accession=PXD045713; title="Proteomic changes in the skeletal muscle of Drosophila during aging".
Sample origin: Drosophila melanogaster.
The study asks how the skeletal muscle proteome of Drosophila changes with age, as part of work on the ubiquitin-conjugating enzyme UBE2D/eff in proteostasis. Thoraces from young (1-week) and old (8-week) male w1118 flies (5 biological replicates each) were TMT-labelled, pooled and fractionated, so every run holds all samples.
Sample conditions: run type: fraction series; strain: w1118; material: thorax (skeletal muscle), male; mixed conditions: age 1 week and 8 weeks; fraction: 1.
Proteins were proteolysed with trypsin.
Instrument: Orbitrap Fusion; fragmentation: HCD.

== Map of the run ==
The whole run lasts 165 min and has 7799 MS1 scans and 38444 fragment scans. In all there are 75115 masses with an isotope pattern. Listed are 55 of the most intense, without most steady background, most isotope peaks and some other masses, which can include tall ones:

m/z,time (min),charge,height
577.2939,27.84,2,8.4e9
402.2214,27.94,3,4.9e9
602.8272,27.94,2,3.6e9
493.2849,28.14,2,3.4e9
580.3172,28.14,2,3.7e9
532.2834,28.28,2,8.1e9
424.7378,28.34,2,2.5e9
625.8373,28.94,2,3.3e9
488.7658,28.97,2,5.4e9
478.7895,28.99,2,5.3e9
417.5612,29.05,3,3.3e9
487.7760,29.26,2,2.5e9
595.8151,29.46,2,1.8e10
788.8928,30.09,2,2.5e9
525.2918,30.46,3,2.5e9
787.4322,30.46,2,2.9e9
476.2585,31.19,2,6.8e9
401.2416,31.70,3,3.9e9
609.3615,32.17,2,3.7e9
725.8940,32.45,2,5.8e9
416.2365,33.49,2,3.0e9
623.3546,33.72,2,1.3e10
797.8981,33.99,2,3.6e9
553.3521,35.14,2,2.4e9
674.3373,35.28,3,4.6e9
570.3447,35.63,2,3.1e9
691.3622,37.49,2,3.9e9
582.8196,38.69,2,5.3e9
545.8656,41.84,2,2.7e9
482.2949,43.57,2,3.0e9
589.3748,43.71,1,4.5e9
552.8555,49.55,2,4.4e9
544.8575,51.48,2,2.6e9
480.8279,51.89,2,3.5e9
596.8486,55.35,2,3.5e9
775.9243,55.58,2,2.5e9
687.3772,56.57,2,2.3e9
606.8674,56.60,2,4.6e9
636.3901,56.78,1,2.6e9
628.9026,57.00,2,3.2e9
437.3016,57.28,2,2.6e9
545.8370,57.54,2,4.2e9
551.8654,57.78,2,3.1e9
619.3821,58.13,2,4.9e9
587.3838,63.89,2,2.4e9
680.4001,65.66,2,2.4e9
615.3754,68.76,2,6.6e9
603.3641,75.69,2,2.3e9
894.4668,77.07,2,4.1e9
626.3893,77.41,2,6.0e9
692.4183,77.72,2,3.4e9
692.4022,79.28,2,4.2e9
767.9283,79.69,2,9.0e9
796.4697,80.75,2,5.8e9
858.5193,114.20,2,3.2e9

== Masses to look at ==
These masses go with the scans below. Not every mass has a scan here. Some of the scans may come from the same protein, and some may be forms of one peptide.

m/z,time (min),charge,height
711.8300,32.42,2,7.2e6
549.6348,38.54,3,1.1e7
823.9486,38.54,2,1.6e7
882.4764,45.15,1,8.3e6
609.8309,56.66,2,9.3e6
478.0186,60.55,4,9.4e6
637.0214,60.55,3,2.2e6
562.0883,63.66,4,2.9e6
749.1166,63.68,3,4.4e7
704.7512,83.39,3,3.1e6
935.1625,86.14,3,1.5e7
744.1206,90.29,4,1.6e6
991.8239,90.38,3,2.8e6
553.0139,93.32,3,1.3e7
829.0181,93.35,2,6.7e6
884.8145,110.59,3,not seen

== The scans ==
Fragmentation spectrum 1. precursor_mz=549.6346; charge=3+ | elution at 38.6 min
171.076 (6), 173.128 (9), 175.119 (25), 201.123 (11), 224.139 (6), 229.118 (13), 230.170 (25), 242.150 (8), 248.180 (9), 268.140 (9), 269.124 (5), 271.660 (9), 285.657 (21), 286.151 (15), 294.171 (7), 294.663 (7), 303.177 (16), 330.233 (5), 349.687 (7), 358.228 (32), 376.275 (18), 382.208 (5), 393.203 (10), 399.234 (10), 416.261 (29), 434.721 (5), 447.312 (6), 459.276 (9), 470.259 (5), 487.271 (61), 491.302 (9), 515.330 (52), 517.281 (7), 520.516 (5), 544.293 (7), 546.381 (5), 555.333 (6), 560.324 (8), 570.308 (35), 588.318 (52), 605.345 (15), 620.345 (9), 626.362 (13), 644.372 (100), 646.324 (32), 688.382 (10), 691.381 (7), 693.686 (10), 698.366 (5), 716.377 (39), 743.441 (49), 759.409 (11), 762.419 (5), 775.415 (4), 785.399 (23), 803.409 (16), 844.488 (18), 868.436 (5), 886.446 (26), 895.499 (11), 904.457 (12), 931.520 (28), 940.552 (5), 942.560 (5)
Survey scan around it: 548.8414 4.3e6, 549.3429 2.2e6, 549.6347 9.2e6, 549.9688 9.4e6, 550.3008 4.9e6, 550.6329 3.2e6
Candidate: [TMT6plex]-QETQSTVEVLQR (0.99)
From: Titin (sls, Q9I7U4)
What each peak is:
173.128,int TV-CO
175.119,y1
201.123,int TV
229.118,int VE
230.170,whole tag
242.150,int LQ
286.151,y2-NH3
303.177,y2
330.233,a1
358.228,b1
399.234,y3-NH3
416.261,y3
459.276,a2
470.259,int EVLQ
487.271,b2
515.330,y4
560.324,a3
570.308,b3-H2O
588.318,b3
626.362,y5-H2O
644.372,y5
688.382,a4
698.366,b4-H2O
716.377,b4
743.441,y6
775.415,a5
785.399,b5-H2O
803.409,b5
844.488,y7
886.446,b6-H2O
904.457,b6
931.520,y8

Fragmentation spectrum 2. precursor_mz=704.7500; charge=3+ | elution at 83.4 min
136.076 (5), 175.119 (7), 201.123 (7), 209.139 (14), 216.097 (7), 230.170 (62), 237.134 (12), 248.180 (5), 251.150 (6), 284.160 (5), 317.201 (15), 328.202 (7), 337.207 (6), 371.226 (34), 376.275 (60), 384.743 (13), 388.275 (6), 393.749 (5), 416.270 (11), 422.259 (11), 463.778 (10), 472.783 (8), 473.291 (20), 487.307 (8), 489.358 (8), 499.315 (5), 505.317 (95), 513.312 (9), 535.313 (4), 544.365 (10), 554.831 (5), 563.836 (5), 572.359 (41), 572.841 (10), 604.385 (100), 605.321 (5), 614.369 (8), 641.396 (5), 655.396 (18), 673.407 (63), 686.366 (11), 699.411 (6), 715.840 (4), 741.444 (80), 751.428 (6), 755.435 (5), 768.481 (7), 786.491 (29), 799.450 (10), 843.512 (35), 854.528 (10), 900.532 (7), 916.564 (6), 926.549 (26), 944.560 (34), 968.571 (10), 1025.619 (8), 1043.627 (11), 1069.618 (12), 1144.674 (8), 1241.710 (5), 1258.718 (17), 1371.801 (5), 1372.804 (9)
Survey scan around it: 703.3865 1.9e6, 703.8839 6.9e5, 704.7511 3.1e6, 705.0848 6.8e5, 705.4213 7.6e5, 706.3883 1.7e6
Candidate: [TMT6plex]-SVGVTLGTVTNIHVEK[TMT6plex] (0.99)
From: Titin (sls, Q9I7U4)
What each peak is:
201.123,int VT
209.139,int HV-CO
216.097,int TN
230.170,whole tag
237.134,int HV
251.150,int IH
317.201,b1
371.226,y4(2+)
376.275,y1
388.275,a2
416.270,b2
473.291,b3
487.307,y2-H2O
505.317,y2
535.313,y7(2+)
544.365,a4
572.359,b4
604.385,y3
655.396,b5-H2O
673.407,b5
741.444,y4
768.481,b6-H2O
786.491,b6
843.512,b7
854.528,y5
916.564,a8
926.549,b8-H2O
944.560,b8
968.571,y6
1025.619,b9-H2O
1043.627,b9
1069.618,y7
1144.674,b10
1258.718,b11
1371.801,b12

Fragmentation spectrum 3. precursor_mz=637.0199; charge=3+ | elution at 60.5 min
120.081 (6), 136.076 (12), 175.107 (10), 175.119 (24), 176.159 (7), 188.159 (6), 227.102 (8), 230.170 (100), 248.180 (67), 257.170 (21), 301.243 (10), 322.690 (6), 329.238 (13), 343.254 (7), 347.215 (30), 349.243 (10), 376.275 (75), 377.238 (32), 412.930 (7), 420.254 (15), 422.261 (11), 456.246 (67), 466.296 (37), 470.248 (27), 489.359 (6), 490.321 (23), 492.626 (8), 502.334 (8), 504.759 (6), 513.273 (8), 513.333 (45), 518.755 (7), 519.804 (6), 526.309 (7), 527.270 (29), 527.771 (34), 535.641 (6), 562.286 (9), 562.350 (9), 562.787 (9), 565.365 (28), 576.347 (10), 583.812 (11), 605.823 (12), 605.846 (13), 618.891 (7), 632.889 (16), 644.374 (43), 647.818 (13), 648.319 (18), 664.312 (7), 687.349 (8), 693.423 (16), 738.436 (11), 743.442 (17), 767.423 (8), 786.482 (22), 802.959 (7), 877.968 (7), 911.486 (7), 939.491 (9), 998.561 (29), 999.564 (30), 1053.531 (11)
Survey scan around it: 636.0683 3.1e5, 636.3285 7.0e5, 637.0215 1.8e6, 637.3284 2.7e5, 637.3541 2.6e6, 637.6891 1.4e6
Candidate: [TMT6plex]-VHVQMDNLVMHK[TMT6plex] (0.99)
From: Titin (sls, Q9I7U4)
What each peak is:
230.170,whole tag
257.170,y2(2+)
301.243,a1
322.690,y3(2+)
329.238,b1
347.215,b4(2+)
376.275,y1
420.254,y5-NH3(2+)
466.296,b2
470.248,b6(2+)
513.333,y2
518.755,b7-NH3(2+)
527.270,b7(2+)
527.771,b7(2+) M+1
565.365,b3
583.812,b8(2+)
644.374,y3
693.423,b4
743.442,y4
939.491,b6
1053.531,b7

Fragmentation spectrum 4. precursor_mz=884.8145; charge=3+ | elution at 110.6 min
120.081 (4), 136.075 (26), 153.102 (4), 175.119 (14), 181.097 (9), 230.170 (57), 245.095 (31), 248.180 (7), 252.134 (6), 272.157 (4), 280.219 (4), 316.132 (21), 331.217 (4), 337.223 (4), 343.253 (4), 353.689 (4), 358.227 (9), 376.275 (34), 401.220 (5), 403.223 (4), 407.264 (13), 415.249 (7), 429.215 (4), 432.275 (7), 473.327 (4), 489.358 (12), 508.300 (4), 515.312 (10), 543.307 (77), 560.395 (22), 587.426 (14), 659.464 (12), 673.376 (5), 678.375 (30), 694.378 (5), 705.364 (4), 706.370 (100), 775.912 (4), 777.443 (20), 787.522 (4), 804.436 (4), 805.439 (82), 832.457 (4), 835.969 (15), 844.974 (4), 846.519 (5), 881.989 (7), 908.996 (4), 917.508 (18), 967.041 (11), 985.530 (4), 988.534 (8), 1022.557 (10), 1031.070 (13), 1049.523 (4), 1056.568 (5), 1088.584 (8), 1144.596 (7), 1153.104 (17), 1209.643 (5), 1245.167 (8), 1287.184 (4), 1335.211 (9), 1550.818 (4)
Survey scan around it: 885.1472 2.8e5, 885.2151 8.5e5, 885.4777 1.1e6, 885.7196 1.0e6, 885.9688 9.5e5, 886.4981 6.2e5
Candidate: [TMT6plex]-K[TMT6plex]PEWVSQM[Oxidation]EEM[Oxidation]QVALK[TMT6plex] (0.80)
From: Titin (sls, Q9I7U4), if the peptide is right
What each peak is:
230.170,whole tag
376.275,y1
407.264,b3(2+)
489.358,y2
560.395,y3
587.426,b1
659.464,y4
787.522,y5

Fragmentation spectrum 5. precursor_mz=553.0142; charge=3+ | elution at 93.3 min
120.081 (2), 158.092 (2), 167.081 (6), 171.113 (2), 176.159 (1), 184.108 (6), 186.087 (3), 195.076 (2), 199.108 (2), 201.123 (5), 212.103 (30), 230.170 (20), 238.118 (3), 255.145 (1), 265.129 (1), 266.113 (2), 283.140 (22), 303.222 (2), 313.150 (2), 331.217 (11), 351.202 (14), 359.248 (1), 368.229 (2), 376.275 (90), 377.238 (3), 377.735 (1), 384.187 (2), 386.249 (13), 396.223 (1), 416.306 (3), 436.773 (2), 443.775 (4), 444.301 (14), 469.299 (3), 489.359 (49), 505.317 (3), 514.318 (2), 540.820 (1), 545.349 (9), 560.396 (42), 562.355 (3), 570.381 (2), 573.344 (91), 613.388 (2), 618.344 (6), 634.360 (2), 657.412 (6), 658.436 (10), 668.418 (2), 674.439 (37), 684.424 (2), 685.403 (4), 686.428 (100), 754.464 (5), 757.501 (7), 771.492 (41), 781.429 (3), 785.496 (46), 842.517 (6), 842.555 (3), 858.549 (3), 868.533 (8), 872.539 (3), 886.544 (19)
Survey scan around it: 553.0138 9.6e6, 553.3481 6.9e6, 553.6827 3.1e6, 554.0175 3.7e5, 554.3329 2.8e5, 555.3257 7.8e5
Candidate: [TMT6plex]-TLELVTPNAIK[TMT6plex] (0.99)
From: Nuclear pore membrane glycoprotein 210 (Gp210, A1Z6H7)
What each peak is:
158.092,int NA-CO
171.113,int TP-CO
184.108,int PN-CO
186.087,int NA
199.108,int TP
201.123,int VT
212.103,int PN
230.170,whole tag
283.140,int PNA
303.222,a1
313.150,int TPN
331.217,b1
359.248,y1-NH3
376.275,y1
377.735,y5-NH3(2+)
384.187,int TPNA
386.249,y5(2+)
396.223,int PNAI
416.306,a2
436.773,y6(2+)
444.301,b2
489.359,y2
545.349,a3
560.396,y3
573.344,b3
657.412,y4-NH3
658.436,a4
668.418,b4-H2O
674.439,y4
686.428,b4
754.464,y5-NH3
757.501,a5
771.492,y5
785.496,b5
858.549,a6
868.533,b6-H2O
872.539,y6
886.544,b6

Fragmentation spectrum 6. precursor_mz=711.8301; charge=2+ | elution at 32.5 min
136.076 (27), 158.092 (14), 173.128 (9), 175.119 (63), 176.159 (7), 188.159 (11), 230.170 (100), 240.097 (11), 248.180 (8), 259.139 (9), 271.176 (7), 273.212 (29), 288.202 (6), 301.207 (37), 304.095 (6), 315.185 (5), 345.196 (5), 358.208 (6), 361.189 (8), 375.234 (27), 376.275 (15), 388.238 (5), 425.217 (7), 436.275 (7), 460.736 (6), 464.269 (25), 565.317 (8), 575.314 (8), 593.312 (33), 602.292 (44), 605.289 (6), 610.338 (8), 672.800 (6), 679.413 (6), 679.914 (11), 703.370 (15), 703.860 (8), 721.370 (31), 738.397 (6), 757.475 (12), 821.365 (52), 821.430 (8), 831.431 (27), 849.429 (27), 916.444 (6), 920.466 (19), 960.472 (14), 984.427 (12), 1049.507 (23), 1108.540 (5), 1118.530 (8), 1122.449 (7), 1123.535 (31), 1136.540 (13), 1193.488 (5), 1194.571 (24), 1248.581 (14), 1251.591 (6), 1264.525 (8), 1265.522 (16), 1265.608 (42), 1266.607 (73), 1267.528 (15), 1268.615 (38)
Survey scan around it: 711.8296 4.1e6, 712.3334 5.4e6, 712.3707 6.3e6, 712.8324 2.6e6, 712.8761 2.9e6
Candidate: [+229.1629]-ASCNTDYYTR (0.90)
From: Pyruvate dehydrogenase E1 component subunit alpha (Pdha1, Q7KVX1)
What each peak is:
136.076,imm(Y)
158.092,y1-NH3
175.119,y1
230.170,whole tag
259.139,y2-NH3
273.212,a1
301.207,b1
388.238,b2
602.292,y4
605.289,b4
821.365,b6
984.427,b7
1122.449,y9

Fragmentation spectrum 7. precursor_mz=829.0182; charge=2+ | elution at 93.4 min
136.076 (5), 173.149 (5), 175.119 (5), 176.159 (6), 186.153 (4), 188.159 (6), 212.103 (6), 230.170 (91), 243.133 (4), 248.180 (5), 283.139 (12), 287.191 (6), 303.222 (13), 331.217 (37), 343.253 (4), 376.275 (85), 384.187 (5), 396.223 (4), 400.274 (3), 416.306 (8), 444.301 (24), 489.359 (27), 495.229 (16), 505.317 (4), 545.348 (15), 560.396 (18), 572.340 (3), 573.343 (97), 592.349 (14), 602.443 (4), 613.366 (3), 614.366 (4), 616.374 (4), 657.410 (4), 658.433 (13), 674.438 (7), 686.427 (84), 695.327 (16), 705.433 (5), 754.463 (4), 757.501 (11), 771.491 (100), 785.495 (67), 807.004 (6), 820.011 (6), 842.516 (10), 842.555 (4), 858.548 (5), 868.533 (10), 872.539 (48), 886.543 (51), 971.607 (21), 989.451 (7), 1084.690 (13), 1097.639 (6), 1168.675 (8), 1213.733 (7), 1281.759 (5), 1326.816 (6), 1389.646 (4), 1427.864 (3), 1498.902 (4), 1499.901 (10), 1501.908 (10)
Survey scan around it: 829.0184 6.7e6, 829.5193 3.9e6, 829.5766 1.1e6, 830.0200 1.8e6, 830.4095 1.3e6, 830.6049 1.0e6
Same neutral mass as scan 5, in a different charge state and at about the same time. The peaks in common include scan 5's b5, b6, y1, y2, y3, y4, y5 and y6.
Candidate: [TMT6plex]-TLELVTPNAIK[TMT6plex] (0.99)
From: Nuclear pore membrane glycoprotein 210 (Gp210, A1Z6H7)
What each peak is:
212.103,int PN
230.170,whole tag
243.133,int LE
283.139,int PNA
303.222,a1
331.217,b1
376.275,y1
384.187,int TPNA
396.223,int PNAI
416.306,a2
444.301,b2
489.359,y2
545.348,a3
560.396,y3
573.343,b3
657.410,y4-NH3
658.433,a4
674.438,y4
686.427,b4
754.463,y5-NH3
757.501,a5
771.491,y5
785.495,b5
820.011,parent-H2O(2+)
858.548,a6
868.533,b6-H2O
872.539,y6
886.543,b6
971.607,y7
1084.690,y8
1097.639,b8
1168.675,b9
1213.733,y9
1281.759,b10
1326.816,y10

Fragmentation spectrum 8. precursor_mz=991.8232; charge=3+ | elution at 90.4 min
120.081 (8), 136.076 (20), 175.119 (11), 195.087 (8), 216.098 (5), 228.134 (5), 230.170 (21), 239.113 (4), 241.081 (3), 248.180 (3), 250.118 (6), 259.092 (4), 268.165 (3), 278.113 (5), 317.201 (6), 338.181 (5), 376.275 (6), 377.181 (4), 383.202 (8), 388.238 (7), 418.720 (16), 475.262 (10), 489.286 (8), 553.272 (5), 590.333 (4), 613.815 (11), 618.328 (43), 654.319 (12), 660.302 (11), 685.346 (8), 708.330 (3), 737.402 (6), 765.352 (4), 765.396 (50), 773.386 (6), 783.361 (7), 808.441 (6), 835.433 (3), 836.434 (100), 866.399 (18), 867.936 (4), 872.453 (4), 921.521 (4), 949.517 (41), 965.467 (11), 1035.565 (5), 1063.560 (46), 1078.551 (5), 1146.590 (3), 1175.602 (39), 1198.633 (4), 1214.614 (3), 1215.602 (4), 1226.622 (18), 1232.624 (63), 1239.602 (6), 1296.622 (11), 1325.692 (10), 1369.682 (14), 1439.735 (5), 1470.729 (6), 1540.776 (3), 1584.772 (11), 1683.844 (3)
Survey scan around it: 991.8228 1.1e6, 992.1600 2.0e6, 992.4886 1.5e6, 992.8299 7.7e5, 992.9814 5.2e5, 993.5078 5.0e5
Candidate: [TMT6plex]-SATEFAINYVNTHGPLVM[Oxidation]ETNTYR (0.99)
From: Pyruvate dehydrogenase E1 component subunit alpha (Pdha1, Q7KVX1)
What each peak is:
120.081,imm(F)
136.076,imm(Y)
175.119,y1
195.087,int HG
216.098,int NT
228.134,int IN
230.170,whole tag
239.113,int TH
250.118,int NY-CO
268.165,int GPL
278.113,int NY
317.201,b1
338.181,y2
377.181,int NYV
388.238,b2
489.286,b3
553.272,y4
590.333,a4
618.328,b4
654.319,y5
737.402,a5
765.352,y6-H2O
765.396,b5
783.361,y6
808.441,a6
836.434,b6
866.399,y7-CH4SO
867.936,b14(2+)
921.521,a7
949.517,b7
965.467,y8-CH4SO
1035.565,a8
1063.560,b8
1078.551,y9-CH4SO
1175.602,y10-CH4SO
1198.633,a9
1226.622,b9
1232.624,y11-CH4SO
1239.602,y10
1296.622,y11
1325.692,b10
1369.682,y12-CH4SO
1439.735,b11
1470.729,y13-CH4SO
1540.776,b12
1584.772,y14-CH4SO
1683.844,y15-CH4SO

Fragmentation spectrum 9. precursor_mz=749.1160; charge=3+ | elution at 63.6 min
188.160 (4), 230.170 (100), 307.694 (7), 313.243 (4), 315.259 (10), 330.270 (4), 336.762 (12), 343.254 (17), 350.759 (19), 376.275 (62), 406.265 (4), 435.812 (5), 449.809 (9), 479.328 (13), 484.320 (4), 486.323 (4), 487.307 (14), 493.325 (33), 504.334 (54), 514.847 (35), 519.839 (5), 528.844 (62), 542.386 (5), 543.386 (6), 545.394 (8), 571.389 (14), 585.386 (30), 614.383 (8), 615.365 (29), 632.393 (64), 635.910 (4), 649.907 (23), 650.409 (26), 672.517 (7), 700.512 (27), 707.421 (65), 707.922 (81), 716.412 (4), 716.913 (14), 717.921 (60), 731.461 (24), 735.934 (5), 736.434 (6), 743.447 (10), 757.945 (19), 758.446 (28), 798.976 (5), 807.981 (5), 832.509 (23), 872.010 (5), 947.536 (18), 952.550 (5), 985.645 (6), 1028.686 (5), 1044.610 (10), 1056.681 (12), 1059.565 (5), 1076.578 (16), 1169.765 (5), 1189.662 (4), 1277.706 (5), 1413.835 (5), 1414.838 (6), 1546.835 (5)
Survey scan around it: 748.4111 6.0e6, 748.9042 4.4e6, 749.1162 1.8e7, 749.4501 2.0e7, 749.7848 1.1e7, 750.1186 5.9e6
Candidate: [TMT6plex]-LK[TMT6plex]PTSAIEDTVQQK[TMT6plex] (0.99)
From: Titin (sls, Q9I7U4)
What each peak is:
230.170,whole tag
315.259,a1
343.254,b1
350.759,b2(2+)
376.275,y1
449.809,b4(2+)
484.320,b5-H2O(2+)
486.323,y2-H2O
487.307,y2-NH3
493.325,b5(2+)
504.334,y2
519.839,b6-H2O(2+)
528.844,b6(2+)
585.386,b7(2+)
614.383,y3-H2O
615.365,y3-NH3
632.393,y3
649.907,b8(2+)
650.409,b8(2+) M+1
672.517,a2
700.512,b2
707.421,b9(2+)
707.922,b9(2+) M+1
731.461,y4
743.447,parent-NH3(3+)
757.945,b10(2+)
758.446,b10(2+) M+1
832.509,y5
947.536,y6
985.645,b5
1028.686,a6
1056.681,b6
1076.578,y7
1169.765,b7
1189.662,y8
1413.835,b9
1414.838,b9 M+1

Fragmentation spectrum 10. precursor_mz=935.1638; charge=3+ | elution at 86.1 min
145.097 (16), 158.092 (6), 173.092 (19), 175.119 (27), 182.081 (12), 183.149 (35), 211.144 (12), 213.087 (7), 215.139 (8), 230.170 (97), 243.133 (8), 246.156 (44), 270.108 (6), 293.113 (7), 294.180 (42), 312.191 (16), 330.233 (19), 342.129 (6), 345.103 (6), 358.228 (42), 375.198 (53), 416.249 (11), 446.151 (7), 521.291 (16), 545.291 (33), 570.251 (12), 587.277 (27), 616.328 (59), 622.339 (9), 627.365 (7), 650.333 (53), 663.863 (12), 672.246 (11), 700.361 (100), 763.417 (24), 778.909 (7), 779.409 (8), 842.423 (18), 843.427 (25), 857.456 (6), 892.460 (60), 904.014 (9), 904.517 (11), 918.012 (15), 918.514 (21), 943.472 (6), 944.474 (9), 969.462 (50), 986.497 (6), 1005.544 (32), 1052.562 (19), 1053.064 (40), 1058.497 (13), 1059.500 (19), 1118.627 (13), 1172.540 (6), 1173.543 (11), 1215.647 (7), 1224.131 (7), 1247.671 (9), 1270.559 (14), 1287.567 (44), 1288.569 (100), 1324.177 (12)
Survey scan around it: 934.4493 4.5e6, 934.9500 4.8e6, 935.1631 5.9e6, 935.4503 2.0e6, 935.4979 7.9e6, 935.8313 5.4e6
Candidate: [TMT6plex]-QYEIEIIETEK[TMT6plex]PGDIPDEAR (0.99)
From: Titin (sls, Q9I7U4)
What each peak is:
158.092,y1-NH3
175.119,y1
183.149,int IP-CO
211.144,int IP
213.087,int PD
215.139,int EI-CO
230.170,whole tag
243.133,int EI
246.156,y2
270.108,int PGD
293.113,int YE
330.233,a1
342.129,int PDE
358.228,b1
375.198,y3
521.291,b2
570.251,y5-NH3
587.277,y5
622.339,a3
627.365,int K[TMT6plex]PGD
650.333,b3
663.863,y10(2+)
700.361,y6
763.417,b4
778.909,y12(2+)
779.409,y12(2+) M+1
843.427,y13(2+)
892.460,b5
918.012,b11(2+)
918.514,b11(2+) M+1
969.462,y9
1005.544,b6
1052.562,b14(2+)
1053.064,b14(2+) M+1
1118.627,b7
1247.671,b8

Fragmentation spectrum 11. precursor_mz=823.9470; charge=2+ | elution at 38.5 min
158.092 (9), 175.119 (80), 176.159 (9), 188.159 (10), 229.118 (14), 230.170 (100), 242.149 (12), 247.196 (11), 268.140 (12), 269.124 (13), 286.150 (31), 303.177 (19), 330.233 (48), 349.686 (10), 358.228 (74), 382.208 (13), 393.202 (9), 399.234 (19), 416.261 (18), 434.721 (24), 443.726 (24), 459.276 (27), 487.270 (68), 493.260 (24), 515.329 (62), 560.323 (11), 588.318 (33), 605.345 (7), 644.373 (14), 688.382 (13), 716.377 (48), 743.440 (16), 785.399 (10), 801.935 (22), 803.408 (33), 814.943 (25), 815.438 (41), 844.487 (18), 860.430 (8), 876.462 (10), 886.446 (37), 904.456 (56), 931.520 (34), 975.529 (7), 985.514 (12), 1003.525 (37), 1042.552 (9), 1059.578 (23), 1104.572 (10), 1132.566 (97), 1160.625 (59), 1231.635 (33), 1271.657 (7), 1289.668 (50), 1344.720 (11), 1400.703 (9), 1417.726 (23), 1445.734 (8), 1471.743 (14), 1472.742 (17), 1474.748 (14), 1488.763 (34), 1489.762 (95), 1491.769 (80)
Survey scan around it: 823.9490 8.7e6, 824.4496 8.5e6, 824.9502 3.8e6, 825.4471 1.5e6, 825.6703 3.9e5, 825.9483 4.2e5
Same neutral mass as scan 1, at another charge and at about the same time. Recurring here: scan 1's y1, y2, y3, y4, y5, y6, y7 and y8.
Candidate: [TMT6plex]-QETQSTVEVLQR (0.99)
From: Titin (sls, Q9I7U4)
What each peak is:
158.092,y1-NH3
175.119,y1
229.118,int VE
230.170,whole tag
242.149,int LQ
286.150,y2-NH3
303.177,y2
330.233,a1
358.228,b1
399.234,y3-NH3
416.261,y3
459.276,a2
487.270,b2
515.329,y4
560.323,a3
588.318,b3
644.373,y5
688.382,a4
716.377,b4
743.440,y6
785.399,b5-H2O
803.408,b5
814.943,parent-H2O(2+)
815.438,parent-NH3(2+)
844.487,y7
876.462,a6
886.446,b6-H2O
904.456,b6
931.520,y8
975.529,a7
985.514,b7-H2O
1003.525,b7
1042.552,y9-NH3
1059.578,y9
1104.572,a8
1132.566,b8
1160.625,y10
1231.635,b9
1271.657,y11-H2O
1289.668,y11
1344.720,b10

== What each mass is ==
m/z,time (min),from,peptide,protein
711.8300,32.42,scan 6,[+229.1629]-ASCNTDYYTR,Pdha1
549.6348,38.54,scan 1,[TMT6plex]-QETQSTVEVLQR,sls
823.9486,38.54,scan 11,[TMT6plex]-QETQSTVEVLQR,sls
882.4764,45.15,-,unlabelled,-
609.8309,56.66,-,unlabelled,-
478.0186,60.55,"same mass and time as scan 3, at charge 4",[TMT6plex]-VHVQMDNLVMHK[TMT6plex],sls
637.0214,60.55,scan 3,[TMT6plex]-VHVQMDNLVMHK[TMT6plex],sls
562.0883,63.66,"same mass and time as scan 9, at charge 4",[TMT6plex]-LK[TMT6plex]PTSAIEDTVQQK[TMT6plex],sls
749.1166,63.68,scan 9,[TMT6plex]-LK[TMT6plex]PTSAIEDTVQQK[TMT6plex],sls
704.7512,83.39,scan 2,[TMT6plex]-SVGVTLGTVTNIHVEK[TMT6plex],sls
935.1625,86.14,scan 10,[TMT6plex]-QYEIEIIETEK[TMT6plex]PGDIPDEAR,sls
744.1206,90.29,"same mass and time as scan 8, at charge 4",[TMT6plex]-SATEFAINYVNTHGPLVM[Oxidation]ETNTYR,Pdha1
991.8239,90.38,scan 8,[TMT6plex]-SATEFAINYVNTHGPLVM[Oxidation]ETNTYR,Pdha1
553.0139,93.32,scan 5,[TMT6plex]-TLELVTPNAIK[TMT6plex],Gp210
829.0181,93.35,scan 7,[TMT6plex]-TLELVTPNAIK[TMT6plex],Gp210
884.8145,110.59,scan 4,[TMT6plex]-K[TMT6plex]PEWVSQM[Oxidation]EEM[Oxidation]QVALK[TMT6plex] (uncertain),"sls, if the peptide is right"

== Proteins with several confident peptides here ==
- Scans 1, 2, 3, 9, 10 and 11: 5 peptides of Titin (sls, Q9I7U4). These scans cover residues 7850-7863, 9003-9014, 12570-12589, 16994-17005 and 17807-17822 of its 18141 residues. Scan 4 may belong here too.
- Scans 6 and 8: 2 peptides of Pyruvate dehydrogenase E1 component subunit alpha (Pdha1, Q7KVX1). These scans cover residues 284-293 and 312-335 of its 443 residues.